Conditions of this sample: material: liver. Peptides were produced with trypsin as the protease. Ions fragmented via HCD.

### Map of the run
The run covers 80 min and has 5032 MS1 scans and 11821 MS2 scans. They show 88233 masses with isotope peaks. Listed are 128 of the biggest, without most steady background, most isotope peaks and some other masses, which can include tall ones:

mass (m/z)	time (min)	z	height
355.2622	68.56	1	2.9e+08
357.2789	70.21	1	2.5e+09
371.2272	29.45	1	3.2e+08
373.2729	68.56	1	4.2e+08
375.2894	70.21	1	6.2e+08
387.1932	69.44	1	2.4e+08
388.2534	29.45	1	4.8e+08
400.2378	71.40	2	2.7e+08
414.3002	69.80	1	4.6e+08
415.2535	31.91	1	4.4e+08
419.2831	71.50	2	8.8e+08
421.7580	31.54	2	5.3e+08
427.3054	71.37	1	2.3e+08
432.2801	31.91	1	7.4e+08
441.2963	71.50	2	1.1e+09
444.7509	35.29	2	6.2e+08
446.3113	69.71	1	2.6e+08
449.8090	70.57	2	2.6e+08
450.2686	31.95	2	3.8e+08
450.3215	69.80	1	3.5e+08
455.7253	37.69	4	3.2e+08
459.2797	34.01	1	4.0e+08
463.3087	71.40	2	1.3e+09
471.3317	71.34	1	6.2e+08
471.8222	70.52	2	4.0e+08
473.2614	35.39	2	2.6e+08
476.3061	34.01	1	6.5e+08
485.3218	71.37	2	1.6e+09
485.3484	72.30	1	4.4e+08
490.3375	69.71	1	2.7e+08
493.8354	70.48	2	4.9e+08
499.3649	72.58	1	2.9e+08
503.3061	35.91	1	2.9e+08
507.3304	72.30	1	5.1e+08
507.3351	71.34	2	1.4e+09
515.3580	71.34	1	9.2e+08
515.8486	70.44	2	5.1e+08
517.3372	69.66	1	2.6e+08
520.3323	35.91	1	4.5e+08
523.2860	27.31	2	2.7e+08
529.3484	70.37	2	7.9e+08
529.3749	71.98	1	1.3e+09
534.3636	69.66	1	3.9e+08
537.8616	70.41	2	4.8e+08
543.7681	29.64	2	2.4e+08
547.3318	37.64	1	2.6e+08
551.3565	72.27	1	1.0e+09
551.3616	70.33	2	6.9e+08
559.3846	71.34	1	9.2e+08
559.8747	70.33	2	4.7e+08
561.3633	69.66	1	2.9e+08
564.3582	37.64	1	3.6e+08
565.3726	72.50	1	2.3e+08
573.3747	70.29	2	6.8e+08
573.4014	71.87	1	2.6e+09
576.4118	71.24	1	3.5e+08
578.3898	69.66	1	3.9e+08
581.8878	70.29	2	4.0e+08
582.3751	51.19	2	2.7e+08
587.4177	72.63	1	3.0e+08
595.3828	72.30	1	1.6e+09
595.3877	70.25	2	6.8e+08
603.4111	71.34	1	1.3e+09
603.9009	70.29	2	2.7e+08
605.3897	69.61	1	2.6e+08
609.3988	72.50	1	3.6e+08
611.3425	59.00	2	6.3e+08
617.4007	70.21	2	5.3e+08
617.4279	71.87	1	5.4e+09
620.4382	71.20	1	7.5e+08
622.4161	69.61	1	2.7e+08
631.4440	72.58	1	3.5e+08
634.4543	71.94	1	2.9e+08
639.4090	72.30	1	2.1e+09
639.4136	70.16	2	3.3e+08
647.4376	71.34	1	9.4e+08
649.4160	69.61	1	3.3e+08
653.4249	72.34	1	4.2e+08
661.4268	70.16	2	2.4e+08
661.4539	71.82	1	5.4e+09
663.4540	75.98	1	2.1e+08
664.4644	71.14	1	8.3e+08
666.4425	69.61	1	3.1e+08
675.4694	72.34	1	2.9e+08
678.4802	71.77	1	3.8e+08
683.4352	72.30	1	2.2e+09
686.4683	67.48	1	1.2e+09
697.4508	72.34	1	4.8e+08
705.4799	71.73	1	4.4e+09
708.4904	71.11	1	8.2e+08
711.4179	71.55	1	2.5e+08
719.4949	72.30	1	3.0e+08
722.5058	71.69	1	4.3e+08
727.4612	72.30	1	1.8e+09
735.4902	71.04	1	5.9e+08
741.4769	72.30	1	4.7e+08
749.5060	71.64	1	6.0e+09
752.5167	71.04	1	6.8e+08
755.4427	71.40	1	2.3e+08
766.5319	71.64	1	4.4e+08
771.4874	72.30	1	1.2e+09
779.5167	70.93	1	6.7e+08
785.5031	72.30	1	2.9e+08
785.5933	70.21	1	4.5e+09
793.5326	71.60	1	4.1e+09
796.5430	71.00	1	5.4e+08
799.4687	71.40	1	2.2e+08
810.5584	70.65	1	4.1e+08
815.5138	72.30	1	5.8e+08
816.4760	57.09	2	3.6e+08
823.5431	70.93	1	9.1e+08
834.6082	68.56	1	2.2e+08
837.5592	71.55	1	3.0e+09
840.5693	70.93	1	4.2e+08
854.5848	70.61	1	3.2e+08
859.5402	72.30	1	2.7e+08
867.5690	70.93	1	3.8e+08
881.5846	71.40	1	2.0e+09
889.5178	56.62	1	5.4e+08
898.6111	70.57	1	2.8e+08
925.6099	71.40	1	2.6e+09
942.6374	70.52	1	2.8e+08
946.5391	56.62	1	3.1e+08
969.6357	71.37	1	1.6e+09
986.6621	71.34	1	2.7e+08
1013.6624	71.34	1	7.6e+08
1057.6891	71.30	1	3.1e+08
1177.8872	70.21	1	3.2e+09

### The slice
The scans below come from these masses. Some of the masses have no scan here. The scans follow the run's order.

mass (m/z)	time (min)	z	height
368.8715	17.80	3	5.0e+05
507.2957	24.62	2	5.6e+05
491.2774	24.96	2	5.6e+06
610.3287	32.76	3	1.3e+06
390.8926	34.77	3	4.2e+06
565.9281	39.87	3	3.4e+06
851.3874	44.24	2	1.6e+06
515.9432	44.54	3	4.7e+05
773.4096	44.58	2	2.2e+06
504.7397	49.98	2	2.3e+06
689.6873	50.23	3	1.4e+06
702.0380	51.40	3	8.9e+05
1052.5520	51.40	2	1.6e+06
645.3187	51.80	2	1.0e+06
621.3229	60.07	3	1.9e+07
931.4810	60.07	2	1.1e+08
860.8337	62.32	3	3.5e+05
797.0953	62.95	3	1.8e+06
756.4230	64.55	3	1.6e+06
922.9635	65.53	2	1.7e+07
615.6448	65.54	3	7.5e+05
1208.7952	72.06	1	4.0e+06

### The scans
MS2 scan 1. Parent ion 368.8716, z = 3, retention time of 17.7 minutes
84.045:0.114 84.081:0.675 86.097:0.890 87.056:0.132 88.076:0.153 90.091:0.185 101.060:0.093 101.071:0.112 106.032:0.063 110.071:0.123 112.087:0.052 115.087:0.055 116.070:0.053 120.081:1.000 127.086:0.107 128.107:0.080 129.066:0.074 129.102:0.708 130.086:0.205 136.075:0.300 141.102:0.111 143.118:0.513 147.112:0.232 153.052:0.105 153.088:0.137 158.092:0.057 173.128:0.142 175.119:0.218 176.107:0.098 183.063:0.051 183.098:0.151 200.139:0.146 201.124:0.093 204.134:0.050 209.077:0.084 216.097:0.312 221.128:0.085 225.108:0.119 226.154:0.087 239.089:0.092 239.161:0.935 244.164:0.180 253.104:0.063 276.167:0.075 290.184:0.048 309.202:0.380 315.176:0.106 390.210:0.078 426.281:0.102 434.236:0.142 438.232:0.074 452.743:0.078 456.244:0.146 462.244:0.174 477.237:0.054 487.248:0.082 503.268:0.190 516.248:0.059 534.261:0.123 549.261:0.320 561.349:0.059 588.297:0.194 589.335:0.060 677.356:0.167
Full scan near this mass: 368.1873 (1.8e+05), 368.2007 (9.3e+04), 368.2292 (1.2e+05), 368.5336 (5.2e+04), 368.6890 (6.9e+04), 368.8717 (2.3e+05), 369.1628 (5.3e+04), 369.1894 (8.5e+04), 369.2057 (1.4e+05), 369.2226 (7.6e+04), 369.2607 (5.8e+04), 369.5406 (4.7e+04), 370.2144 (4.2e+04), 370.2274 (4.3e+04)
Assignment: VTNIKDGTTR, probability 99%
Marked peaks:
  175.119 y1
  276.167 y2
  434.236 y4
  549.261 y5
  677.356 y6
  452.743 y8 2+
  503.268 y9 2+
  201.124 b2
  158.092 y1-NH3
  173.128 a2
  84.081 immonium K-NH3
  86.097 immonium L/I
  87.056 immonium N
  112.087 immonium R-NH3

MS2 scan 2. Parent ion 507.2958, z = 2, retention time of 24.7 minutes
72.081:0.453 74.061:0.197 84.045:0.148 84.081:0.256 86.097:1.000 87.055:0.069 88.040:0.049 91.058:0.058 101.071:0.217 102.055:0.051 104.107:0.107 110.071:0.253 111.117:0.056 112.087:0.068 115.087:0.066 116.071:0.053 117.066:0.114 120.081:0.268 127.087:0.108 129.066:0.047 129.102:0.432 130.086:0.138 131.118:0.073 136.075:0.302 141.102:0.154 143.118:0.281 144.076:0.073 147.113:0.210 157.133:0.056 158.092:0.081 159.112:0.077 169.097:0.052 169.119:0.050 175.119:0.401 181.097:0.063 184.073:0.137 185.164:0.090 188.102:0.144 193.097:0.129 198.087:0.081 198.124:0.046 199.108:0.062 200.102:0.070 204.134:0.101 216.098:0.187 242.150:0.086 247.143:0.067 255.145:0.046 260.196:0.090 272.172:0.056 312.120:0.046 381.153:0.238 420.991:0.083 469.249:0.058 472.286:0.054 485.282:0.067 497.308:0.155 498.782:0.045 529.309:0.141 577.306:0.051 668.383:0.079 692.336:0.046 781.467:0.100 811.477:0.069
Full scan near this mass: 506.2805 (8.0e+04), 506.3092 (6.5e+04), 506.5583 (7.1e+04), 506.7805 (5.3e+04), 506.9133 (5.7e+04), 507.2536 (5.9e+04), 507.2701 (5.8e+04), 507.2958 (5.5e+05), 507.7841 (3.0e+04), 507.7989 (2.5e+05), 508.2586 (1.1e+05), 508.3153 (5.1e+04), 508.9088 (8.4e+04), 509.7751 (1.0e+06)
Assignment: [+57.0215]-SALRPSGLR, probability 35% / none of these, probability 65%
Marked peaks:
  175.119 y1
  529.309 y5
  216.098 b2
  485.282 b4
  158.092 y1-NH3
  668.383 y6-NH3
  781.467 y7-NH3
  198.087 b2-H2O
  117.066 a1
  188.102 a2
  498.782 prec-NH3 2+
  86.097 immonium L/I
  112.087 immonium R-NH3

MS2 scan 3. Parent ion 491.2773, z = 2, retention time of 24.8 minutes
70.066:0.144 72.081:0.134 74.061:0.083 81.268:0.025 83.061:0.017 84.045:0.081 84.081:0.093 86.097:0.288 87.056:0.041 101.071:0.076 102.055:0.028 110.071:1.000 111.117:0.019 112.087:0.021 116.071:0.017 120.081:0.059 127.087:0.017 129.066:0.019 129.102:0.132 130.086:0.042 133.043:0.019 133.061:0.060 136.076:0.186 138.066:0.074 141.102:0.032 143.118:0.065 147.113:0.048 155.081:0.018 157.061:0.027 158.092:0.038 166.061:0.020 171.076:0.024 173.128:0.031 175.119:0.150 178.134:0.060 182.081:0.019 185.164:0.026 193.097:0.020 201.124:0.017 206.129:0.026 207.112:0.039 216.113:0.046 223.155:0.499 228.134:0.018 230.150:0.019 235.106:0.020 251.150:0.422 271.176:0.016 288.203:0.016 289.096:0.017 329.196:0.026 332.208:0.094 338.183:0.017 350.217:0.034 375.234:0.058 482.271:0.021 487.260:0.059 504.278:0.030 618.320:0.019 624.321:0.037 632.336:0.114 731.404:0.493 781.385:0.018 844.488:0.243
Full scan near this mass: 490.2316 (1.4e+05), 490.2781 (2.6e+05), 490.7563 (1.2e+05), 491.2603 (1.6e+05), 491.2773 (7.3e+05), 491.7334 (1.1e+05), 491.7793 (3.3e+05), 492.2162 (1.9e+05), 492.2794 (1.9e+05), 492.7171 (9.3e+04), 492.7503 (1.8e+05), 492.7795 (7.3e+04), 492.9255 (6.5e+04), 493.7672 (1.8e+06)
Assignment: HLVQESLR, probability 99%
Marked peaks:
  175.119 y1
  288.203 y2
  375.234 y3
  504.278 y4
  632.336 y5
  731.404 y6
  844.488 y7
  251.150 b2
  350.217 b3
  158.092 y1-NH3
  271.176 y2-NH3
  332.208 b3-H2O
  223.155 a2
  482.271 prec-H2O 2+
  173.128 internal SL-CO
  201.124 internal SL
  228.134 internal VQ
  72.081 immonium V
  84.045 immonium E-H2O
  86.097 immonium L/I
  101.071 immonium Q
  102.055 immonium E
  110.071 immonium H
  112.087 immonium R-NH3

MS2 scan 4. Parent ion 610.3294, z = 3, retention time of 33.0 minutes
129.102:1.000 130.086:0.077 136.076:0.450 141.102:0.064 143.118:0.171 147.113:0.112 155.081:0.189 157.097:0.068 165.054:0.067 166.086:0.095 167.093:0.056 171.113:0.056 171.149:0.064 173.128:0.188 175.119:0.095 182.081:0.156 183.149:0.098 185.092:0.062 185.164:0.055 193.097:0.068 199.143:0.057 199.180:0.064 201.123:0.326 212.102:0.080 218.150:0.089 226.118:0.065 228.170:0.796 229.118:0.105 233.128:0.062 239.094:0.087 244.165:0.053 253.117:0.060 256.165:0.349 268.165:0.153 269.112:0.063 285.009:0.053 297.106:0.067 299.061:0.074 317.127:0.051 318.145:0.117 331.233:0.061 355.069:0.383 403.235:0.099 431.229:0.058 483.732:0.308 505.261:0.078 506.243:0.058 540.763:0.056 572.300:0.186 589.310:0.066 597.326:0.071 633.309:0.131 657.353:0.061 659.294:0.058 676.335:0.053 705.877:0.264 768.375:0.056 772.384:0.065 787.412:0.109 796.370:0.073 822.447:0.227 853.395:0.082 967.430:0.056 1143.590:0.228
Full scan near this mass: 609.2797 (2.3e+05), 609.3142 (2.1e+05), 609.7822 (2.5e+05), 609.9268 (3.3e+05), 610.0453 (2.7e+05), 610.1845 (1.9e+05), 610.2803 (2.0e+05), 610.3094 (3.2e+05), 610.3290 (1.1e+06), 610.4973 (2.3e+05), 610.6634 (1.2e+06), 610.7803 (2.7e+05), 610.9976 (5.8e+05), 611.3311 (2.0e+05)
Assignment: [+57.0215]-VVYPGLPSHPQHELAK, probability 85% / none of these, probability 15%
Marked peaks:
  147.113 y1
  218.150 y2
  331.233 y3
  822.447 y7
  1143.590 y10
  572.300 y10 2+
  657.353 y12 2+
  705.877 y13 2+
  787.412 y14 2+
  157.097 b1
  256.165 b2
  130.086 y1-NH3
  201.123 y2-NH3
  129.102 a1
  228.170 a2
  143.118 internal GL-CO
  155.081 internal PG
  171.113 internal GL
  185.092 internal PS
  226.118 internal PQ
  268.165 internal PGL
  318.145 internal YPG
  431.229 internal YPGL
  589.310 internal PGLPSH
  136.076 immonium Y

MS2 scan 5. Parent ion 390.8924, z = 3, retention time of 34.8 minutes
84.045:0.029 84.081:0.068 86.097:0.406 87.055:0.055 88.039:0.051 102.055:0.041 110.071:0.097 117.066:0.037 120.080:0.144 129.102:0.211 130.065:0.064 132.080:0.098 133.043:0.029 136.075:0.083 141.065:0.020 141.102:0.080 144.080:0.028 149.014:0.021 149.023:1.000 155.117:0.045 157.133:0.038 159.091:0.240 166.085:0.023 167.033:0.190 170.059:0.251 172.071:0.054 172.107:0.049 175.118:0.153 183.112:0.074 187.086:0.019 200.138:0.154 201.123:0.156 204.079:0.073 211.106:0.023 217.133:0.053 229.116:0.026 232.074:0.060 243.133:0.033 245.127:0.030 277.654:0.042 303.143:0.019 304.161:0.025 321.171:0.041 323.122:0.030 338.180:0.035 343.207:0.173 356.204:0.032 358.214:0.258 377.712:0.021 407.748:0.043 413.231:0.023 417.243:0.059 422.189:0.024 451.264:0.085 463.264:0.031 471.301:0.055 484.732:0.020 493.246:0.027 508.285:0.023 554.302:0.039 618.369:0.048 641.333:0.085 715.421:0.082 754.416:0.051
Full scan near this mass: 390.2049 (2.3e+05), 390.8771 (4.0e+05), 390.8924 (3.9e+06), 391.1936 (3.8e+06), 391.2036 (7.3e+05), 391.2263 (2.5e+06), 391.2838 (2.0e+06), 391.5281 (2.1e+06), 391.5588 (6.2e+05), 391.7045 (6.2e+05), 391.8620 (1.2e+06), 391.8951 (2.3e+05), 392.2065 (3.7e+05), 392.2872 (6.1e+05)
Assignment: NIEVPFKPAR, probability 99%
Marked peaks:
  175.118 y1
  343.207 y3
  172.107 y3 2+
  471.301 y4
  618.369 y5
  715.421 y6
  358.214 y6 2+
  407.748 y7 2+
  211.106 b2-NH3
  87.055 a1
  200.138 a2
  84.045 immonium E-H2O
  84.081 immonium K-NH3
  86.097 immonium L/I
  102.055 immonium E
  120.080 immonium F
Probably co-isolated: WC[+57.0215]ALSHLER/3 at m/z 391.19, with y2 304.161, y3 417.243, y4 554.302, y5 641.333, y6 754.416

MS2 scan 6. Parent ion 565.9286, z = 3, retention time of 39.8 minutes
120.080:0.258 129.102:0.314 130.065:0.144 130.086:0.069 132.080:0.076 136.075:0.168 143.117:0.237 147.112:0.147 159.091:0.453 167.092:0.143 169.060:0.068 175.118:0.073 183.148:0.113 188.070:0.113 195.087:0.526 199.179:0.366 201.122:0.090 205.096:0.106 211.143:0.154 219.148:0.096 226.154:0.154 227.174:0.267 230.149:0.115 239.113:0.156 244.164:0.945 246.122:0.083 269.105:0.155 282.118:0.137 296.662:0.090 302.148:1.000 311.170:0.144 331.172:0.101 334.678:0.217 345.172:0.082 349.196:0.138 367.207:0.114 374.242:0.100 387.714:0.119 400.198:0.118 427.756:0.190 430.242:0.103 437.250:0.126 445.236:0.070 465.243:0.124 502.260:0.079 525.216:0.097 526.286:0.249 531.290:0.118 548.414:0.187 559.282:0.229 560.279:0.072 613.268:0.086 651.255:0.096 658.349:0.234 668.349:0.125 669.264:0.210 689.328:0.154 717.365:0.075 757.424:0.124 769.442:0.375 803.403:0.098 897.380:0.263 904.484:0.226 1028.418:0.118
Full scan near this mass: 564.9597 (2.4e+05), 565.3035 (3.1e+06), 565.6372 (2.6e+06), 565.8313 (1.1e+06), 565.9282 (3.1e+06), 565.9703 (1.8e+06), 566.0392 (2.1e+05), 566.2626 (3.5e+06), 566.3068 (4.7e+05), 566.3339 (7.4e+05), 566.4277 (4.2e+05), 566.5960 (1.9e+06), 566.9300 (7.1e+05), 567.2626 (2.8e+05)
Assignment: HGSWGSGLDMHTKPW, probability 99%
Marked peaks:
  205.096 y1
  302.148 y2
  430.242 y3
  531.290 y4
  668.349 y5
  334.678 y5 2+
  400.198 y6 2+
  195.087 b2
  282.118 b3
  525.216 b5
  669.264 b7
  897.380 b9
  1028.418 b10
  651.255 b7-H2O
  167.092 a2
  349.196 internal HTK-H2O
  367.207 internal HTK
  159.091 immonium W

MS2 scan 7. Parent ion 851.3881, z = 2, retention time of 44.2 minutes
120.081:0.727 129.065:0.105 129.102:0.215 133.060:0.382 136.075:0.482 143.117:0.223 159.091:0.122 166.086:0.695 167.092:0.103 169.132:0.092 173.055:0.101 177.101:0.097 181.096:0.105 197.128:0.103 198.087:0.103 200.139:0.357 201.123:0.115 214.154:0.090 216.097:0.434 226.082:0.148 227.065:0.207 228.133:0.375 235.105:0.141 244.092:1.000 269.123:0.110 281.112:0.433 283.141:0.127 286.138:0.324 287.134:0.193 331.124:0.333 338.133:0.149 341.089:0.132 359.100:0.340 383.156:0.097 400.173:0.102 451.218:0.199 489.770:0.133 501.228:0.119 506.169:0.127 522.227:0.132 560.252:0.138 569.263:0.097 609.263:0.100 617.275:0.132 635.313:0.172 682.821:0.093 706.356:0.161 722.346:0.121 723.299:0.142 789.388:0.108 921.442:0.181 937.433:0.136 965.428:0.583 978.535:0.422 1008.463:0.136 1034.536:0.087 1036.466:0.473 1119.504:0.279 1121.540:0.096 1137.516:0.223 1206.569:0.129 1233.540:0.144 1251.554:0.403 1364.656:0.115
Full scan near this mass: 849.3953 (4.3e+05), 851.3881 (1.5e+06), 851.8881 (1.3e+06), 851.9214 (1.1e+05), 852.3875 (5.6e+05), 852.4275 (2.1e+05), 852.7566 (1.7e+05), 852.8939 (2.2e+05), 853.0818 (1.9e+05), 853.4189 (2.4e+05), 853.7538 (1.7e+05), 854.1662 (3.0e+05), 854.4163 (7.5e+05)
Assignment: DQSPASHEIATNLGDF, probability 99%
Marked peaks:
  166.086 y1
  281.112 y2
  338.133 y3
  451.218 y4
  244.092 b2
  331.124 b3
  723.299 b7
  965.428 b9
  1036.466 b10
  1137.516 b11
  569.263 b11 2+
  1251.554 b12
  682.821 b13 2+
  226.082 b2-H2O
  227.065 b2-NH3
  1119.504 b11-H2O
  560.252 b11-H2O 2+
  1233.540 b12-H2O
  617.275 b12-H2O 2+
  216.097 a2
  937.433 a9
  173.055 internal GD
  200.139 internal NL-CO
  228.133 internal NL
  269.123 internal ATN-H2O
  286.138 internal LGD
  287.134 internal ATN
  522.227 internal PASHE
  635.313 internal PASHEI
  120.081 immonium F

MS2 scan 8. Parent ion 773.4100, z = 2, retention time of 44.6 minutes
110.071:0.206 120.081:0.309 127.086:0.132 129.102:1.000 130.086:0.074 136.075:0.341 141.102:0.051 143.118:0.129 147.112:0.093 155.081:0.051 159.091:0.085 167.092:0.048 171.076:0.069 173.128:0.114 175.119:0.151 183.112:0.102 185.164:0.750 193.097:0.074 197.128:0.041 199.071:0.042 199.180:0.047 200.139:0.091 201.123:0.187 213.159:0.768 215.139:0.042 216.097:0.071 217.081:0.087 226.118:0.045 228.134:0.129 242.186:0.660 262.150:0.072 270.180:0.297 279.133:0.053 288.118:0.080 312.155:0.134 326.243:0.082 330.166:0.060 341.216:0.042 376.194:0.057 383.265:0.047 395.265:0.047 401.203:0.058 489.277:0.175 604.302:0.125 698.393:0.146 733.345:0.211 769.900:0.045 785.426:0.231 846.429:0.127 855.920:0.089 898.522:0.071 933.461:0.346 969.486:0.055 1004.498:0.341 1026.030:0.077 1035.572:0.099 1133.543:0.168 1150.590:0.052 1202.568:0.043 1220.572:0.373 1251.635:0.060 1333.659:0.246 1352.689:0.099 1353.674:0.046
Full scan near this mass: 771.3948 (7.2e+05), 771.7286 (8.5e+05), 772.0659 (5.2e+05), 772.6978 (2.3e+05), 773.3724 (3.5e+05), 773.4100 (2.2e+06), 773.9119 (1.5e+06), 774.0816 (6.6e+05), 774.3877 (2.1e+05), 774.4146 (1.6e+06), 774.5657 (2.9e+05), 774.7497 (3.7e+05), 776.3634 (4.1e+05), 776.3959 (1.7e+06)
Assignment: LVLSEASLEDLNSR, probability 99%
Marked peaks:
  175.119 y1
  262.150 y2
  376.194 y3
  489.277 y4
  604.302 y5
  733.345 y6
  846.429 y7
  933.461 y8
  1004.498 y9
  1133.543 y10
  1220.572 y11
  1333.659 y12
  213.159 b2
  326.243 b3
  1202.568 y11-H2O
  395.265 b4-H2O
  185.164 a2
  173.128 internal LS-CO
  183.112 internal LS-H2O
  199.071 internal SE-H2O
  200.139 internal LN-CO
  201.123 internal LS
  217.081 internal SE
  228.134 internal LN
  288.118 internal SEA
  312.155 internal LSE-H2O
  330.166 internal LSE
  401.203 internal LSEA

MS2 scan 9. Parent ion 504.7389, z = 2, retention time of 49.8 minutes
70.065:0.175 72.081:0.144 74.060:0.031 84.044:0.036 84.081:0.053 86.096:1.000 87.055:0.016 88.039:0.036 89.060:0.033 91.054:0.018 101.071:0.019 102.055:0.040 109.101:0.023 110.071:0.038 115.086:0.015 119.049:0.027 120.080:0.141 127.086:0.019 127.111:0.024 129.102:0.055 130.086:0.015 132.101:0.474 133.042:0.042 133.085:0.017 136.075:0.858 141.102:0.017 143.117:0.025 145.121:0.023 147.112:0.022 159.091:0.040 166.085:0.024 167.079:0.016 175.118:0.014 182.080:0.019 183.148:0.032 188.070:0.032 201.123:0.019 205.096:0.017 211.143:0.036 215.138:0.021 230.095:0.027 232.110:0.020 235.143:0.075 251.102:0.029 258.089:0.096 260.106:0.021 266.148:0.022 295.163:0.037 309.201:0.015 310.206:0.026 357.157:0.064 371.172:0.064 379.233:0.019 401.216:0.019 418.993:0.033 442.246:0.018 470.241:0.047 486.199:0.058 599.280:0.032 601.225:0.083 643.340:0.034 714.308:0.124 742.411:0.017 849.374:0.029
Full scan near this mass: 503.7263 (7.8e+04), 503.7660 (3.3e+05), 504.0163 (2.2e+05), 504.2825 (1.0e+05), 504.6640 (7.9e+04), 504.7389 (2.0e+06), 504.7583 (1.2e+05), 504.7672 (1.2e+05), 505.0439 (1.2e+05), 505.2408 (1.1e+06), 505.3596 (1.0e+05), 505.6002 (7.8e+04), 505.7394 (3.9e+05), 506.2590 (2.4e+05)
Assignment: LPC[+57.0215]VEDYL, probability 98%
Marked peaks:
  132.101 y1
  295.163 y2
  211.143 b2
  371.172 b3
  470.241 b4
  599.280 b5
  714.308 b6
  183.148 a2
  442.246 a4
  230.095 internal PC[+57.0215]-CO
  232.110 internal C[+57.0215]V-CO
  258.089 internal PC[+57.0215]
  260.106 internal C[+57.0215]V
  357.157 internal PC[+57.0215]V
  486.199 internal PC[+57.0215]VE
  601.225 internal PC[+57.0215]VED
  70.065 immonium P
  72.081 immonium V
  84.044 immonium E-H2O
  86.096 immonium L/I
  88.039 immonium D
  102.055 immonium E
  133.042 immonium C(cam)
  136.075 immonium Y

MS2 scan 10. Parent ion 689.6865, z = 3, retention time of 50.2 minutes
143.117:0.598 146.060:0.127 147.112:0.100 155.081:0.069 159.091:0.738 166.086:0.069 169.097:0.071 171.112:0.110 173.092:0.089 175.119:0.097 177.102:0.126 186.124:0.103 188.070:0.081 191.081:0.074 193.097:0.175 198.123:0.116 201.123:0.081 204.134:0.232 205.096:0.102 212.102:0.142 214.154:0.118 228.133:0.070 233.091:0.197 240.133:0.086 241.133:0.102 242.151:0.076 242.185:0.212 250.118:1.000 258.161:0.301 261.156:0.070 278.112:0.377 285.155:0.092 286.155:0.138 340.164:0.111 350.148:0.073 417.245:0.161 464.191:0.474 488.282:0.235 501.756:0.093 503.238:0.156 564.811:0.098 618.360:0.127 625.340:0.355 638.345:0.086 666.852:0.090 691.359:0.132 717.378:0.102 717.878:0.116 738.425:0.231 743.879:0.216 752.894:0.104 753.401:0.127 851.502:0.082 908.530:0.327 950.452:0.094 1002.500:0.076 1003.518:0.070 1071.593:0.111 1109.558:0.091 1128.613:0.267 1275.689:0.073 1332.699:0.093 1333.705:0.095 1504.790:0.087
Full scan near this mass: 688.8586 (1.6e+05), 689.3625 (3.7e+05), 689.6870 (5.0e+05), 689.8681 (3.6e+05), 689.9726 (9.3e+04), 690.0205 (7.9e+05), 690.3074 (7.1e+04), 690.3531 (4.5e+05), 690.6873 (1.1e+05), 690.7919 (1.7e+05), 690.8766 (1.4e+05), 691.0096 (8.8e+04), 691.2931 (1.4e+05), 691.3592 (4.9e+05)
Assignment: NYWVATGFGYGIIHAGGVGK, probability 99%
Marked peaks:
  147.112 y1
  204.134 y2
  417.245 y5
  488.282 y6
  625.340 y7
  738.425 y8
  851.502 y9
  908.530 y10
  1071.593 y11
  1128.613 y12
  564.811 y12 2+
  1275.689 y13
  638.345 y13 2+
  1332.699 y14
  666.852 y14 2+
  717.378 y15 2+
  1504.790 y16
  752.894 y16 2+
  278.112 b2
  464.191 b3
  186.124 y2-H2O
  250.118 a2
  143.117 internal VA-CO
  155.081 internal AT-H2O
  171.112 internal VA
  173.092 internal AT
  177.102 internal GF-CO
  205.096 internal GF
  258.161 internal WV-CO
  285.155 internal AGGV
  286.155 internal WV
  350.148 internal YW
  159.091 immonium W
  717.878 y15 2+ 13C
  753.401 y16 2+ 13C
  1333.705 y14 13C

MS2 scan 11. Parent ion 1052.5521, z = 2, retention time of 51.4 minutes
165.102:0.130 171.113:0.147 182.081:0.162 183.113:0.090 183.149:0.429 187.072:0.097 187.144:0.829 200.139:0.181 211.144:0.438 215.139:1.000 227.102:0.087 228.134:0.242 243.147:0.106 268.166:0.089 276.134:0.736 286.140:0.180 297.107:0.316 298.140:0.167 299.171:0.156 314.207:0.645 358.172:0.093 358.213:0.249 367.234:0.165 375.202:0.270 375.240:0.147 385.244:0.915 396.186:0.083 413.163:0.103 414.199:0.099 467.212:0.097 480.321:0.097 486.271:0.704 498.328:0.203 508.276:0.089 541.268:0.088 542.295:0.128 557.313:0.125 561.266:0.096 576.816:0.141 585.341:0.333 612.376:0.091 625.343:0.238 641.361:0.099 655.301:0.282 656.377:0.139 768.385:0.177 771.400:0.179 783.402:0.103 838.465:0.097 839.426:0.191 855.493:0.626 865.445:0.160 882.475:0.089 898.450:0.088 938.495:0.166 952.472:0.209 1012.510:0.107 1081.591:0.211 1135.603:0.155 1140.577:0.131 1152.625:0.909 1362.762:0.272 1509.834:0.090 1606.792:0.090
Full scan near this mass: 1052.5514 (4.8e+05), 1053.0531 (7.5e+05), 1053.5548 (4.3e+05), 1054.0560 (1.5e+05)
Assignment: TIVAINKDPEAPIFQVADY, probability 99%
Marked peaks:
  182.081 y1
  297.107 y2
  467.212 y4
  952.472 y8
  215.139 b2
  314.207 b3
  385.244 b4
  498.328 b5
  612.376 b6
  855.493 b8
  1081.591 b10
  1152.625 b11
  576.816 b11 2+
  625.343 b12 2+
  1362.762 b13
  1509.834 b14
  367.234 b4-H2O
  480.321 b5-H2O
  838.465 b8-NH3
  1135.603 b11-NH3
  187.144 a2
  171.113 internal VA
  183.149 internal PI-CO
  187.072 internal AD
  200.139 internal IN-CO
  211.144 internal PI
  227.102 internal PE
  228.134 internal IN
  243.147 internal NK
  276.134 internal FQ
  286.140 internal VAD
  298.140 internal PEA
  299.171 internal AIN
  358.172 internal NKD
  358.213 internal PIF
  375.202 internal FQV
  413.163 internal DPEA
  414.199 internal QVAD
  486.271 internal PIFQ
  508.276 internal PEAPI
  585.341 internal PIFQV
  656.377 internal PIFQVA

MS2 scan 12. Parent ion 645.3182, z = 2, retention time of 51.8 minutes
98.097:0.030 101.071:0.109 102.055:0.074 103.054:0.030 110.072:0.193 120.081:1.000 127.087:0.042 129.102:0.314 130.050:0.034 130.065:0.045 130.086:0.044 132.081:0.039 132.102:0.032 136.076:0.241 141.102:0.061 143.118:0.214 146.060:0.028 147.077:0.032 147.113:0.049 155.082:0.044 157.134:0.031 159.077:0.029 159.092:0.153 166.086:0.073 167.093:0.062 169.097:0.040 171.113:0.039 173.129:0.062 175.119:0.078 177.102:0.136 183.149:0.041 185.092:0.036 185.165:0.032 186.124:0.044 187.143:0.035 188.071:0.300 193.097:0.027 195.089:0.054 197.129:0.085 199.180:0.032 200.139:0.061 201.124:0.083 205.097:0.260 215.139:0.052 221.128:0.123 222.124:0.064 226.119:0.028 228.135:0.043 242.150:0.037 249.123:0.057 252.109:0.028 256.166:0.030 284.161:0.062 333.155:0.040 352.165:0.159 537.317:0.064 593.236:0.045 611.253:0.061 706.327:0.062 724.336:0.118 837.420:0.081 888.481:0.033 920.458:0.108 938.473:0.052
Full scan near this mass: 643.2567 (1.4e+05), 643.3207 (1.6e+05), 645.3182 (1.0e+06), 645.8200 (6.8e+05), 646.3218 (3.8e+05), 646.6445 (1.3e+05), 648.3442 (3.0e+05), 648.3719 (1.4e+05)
Assignment: GHGAGGSSILTFW, probability 99%
Marked peaks:
  205.097 y1
  352.165 y2
  195.089 b2
  252.109 b3
  611.253 b8
  724.336 b9
  837.420 b10
  938.473 b11
  706.327 b9-H2O
  920.458 b11-H2O
  167.093 a2
  173.129 internal SI-CO
  187.143 internal LT-CO
  197.129 internal LT-H2O
  201.124 internal SI
  215.139 internal LT
  221.128 internal TF-CO
  249.123 internal TF
  110.072 immonium H
  120.081 immonium F
  159.092 immonium W

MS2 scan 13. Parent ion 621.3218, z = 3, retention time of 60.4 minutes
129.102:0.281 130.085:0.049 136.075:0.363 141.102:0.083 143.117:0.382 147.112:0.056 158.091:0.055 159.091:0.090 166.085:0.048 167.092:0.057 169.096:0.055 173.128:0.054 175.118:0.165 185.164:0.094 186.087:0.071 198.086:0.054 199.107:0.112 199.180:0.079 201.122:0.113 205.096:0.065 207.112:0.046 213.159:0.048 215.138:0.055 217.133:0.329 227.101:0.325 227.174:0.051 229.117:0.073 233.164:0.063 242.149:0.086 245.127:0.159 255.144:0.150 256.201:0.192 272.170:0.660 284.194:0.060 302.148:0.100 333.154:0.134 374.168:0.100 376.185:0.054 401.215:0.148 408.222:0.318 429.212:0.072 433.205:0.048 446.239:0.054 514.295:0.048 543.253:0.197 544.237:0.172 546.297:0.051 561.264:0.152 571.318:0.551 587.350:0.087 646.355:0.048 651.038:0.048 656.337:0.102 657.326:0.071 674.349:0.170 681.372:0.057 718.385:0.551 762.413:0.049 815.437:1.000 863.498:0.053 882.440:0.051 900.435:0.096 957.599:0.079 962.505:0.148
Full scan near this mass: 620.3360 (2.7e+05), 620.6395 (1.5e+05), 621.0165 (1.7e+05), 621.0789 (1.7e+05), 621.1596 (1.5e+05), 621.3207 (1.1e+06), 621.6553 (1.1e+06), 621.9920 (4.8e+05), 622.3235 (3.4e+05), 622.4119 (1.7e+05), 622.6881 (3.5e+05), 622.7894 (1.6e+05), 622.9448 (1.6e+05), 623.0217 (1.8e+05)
Assignment: QGFIDLPEFPFGLEPR, probability 99%
Marked peaks:
  175.118 y1
  272.170 y2
  401.215 y3
  514.295 y4
  571.318 y5
  718.385 y6
  815.437 y7
  408.222 y7 2+
  962.505 y8
  186.087 b2
  333.154 b3
  446.239 b4
  561.264 b5
  674.349 b6
  900.435 b8
  255.144 y2-NH3
  429.212 b4-NH3
  543.253 b5-H2O
  544.237 b5-NH3
  656.337 b6-H2O
  657.326 b6-NH3
  882.440 b8-H2O
  158.091 a2
  646.355 a6
  199.107 internal PE-CO
  201.122 internal ID-CO
  205.096 internal GF
  217.133 internal FP-CO
  227.101 internal PE
  229.117 internal ID
  245.127 internal FP
  302.148 internal PFG
  374.168 internal PEF
  376.185 internal FID
  433.205 internal GFID

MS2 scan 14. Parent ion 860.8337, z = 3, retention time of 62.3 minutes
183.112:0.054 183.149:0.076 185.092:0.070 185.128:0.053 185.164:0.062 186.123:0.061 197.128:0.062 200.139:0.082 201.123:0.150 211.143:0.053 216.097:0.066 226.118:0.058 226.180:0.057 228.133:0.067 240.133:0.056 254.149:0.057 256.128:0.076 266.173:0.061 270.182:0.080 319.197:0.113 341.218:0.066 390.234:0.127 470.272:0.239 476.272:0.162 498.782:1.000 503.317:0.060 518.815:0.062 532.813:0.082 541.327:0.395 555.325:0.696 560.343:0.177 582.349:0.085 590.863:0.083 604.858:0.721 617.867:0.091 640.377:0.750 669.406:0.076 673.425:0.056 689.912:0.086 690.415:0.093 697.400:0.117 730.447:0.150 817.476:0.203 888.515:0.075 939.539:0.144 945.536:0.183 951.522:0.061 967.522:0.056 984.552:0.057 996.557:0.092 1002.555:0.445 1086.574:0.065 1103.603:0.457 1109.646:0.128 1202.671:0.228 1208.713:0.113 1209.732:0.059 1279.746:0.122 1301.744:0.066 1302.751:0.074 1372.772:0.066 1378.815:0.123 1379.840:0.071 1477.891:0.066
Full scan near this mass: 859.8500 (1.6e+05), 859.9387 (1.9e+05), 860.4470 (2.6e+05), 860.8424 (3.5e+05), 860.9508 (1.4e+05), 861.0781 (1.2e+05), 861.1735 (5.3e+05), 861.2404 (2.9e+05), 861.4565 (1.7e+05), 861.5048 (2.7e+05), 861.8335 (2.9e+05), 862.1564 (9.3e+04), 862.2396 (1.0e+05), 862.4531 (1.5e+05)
Assignment: no confident match

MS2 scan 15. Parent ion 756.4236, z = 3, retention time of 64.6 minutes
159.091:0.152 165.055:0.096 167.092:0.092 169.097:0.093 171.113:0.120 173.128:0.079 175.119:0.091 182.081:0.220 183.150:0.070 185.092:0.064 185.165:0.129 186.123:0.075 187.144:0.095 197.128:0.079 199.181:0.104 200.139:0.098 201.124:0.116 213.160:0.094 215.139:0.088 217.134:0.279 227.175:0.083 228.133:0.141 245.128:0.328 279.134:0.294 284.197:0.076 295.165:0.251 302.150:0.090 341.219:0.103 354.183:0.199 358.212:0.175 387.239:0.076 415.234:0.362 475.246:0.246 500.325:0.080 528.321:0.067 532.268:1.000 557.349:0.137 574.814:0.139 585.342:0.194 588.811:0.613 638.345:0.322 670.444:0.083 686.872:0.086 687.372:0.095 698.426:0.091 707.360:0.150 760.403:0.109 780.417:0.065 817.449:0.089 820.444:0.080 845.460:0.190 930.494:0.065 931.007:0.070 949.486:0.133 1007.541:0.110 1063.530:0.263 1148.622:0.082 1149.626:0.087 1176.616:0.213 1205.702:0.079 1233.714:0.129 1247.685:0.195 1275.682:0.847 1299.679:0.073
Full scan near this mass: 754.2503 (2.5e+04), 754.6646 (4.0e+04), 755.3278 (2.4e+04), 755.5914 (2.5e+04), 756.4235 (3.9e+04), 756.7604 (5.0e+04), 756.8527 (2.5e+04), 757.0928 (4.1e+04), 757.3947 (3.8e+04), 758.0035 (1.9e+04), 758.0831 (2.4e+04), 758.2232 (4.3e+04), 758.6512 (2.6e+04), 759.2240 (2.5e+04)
Assignment: RAHLNDLENIVPFLGIGLLY, probability 99%
Marked peaks:
  182.081 y1
  295.165 y2
  707.360 b6
  354.183 b6 2+
  820.444 b7
  949.486 b8
  475.246 b8 2+
  1063.530 b9
  532.268 b9 2+
  1176.616 b10
  588.811 b10 2+
  1275.682 b11
  638.345 b11 2+
  686.872 b12 2+
  760.403 b13 2+
  845.460 b15 2+
  1148.622 a10
  1247.685 a11
  171.113 internal LG
  185.165 internal IV-CO
  197.128 internal VP
  199.181 internal LL-CO
  200.139 internal LN-CO
  213.160 internal IV
  217.134 internal PF-CO
  227.175 internal LL
  228.133 internal LN
  245.128 internal PF
  284.197 internal LGI
  341.219 internal LGIG
  358.212 internal PFL
  415.234 internal PFLG
  528.321 internal PFLGI
  585.342 internal PFLGIG
  687.372 b12 2+ 13C
  1149.626 a10 13C

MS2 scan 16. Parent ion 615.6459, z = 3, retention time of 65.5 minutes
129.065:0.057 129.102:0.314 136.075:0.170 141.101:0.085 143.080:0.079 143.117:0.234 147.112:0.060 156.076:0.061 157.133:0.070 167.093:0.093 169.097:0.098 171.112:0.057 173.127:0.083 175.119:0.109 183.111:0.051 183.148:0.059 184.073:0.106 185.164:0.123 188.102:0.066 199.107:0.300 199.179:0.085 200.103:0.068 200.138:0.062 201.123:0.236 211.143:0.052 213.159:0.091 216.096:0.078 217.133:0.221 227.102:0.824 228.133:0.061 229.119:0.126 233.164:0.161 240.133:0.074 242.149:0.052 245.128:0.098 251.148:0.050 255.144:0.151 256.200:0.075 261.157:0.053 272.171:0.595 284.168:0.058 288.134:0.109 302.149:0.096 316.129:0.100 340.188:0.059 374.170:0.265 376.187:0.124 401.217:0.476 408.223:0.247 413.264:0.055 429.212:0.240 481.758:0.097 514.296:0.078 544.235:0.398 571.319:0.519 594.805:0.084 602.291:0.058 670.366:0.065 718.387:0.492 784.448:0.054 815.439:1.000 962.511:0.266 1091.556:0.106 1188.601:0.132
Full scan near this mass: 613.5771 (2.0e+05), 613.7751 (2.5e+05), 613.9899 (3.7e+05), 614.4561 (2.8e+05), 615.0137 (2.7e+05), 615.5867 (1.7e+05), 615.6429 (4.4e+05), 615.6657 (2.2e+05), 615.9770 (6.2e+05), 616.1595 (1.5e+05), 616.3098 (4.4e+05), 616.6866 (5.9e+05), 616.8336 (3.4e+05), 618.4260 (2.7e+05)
Against scan 13, this peptide measures about 17.03 Da lighter. Recurring here: that scan's y2, y3, y4, y5, y6, y7, y7 2+ and y8. Shifted by that mass: that scan's b3 to 316.129, b4 to 429.212, b5 to 544.235.
Assignment: [-17.0265]-QGFIDLPEFPFGLEPR, probability 99%
Marked peaks:
  175.119 y1
  272.171 y2
  401.217 y3
  514.296 y4
  571.319 y5
  718.387 y6
  815.439 y7
  408.223 y7 2+
  962.511 y8
  481.758 y8 2+
  1091.556 y9
  1188.601 y10
  594.805 y10 2+
  316.129 b3
  429.212 b4
  544.235 b5
  255.144 y2-NH3
  288.134 a3
  143.117 internal GL-CO
  171.112 internal GL
  183.148 internal LP-CO
  199.107 internal PE-CO
  201.123 internal ID-CO
  211.143 internal LP
  217.133 internal FP-CO
  227.102 internal PE
  229.119 internal ID
  233.164 internal FI-CO
  245.128 internal FP
  261.157 internal FI
  302.149 internal PFG
  340.188 internal LPE
  374.170 internal PEF
  376.187 internal FID

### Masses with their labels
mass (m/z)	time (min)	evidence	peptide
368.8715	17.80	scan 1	VTNIKDGTTR
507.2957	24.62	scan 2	[+57.0215]-SALRPSGLR (only a guess)
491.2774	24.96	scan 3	HLVQESLR
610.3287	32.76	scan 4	[+57.0215]-VVYPGLPSHPQHELAK
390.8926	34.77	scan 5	NIEVPFKPAR
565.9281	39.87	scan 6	HGSWGSGLDMHTKPW
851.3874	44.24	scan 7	DQSPASHEIATNLGDF
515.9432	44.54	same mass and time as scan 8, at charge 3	LVLSEASLEDLNSR
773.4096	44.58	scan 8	LVLSEASLEDLNSR
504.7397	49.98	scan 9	LPC[+57.0215]VEDYL
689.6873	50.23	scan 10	NYWVATGFGYGIIHAGGVGK
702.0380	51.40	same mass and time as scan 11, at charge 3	TIVAINKDPEAPIFQVADY
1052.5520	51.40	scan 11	TIVAINKDPEAPIFQVADY
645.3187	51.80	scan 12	GHGAGGSSILTFW
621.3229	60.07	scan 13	QGFIDLPEFPFGLEPR
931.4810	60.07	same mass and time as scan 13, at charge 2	QGFIDLPEFPFGLEPR
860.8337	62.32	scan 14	unlabelled
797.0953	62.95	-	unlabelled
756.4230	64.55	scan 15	RAHLNDLENIVPFLGIGLLY
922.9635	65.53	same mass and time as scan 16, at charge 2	[-17.0265]-QGFIDLPEFPFGLEPR
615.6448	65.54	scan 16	[-17.0265]-QGFIDLPEFPFGLEPR
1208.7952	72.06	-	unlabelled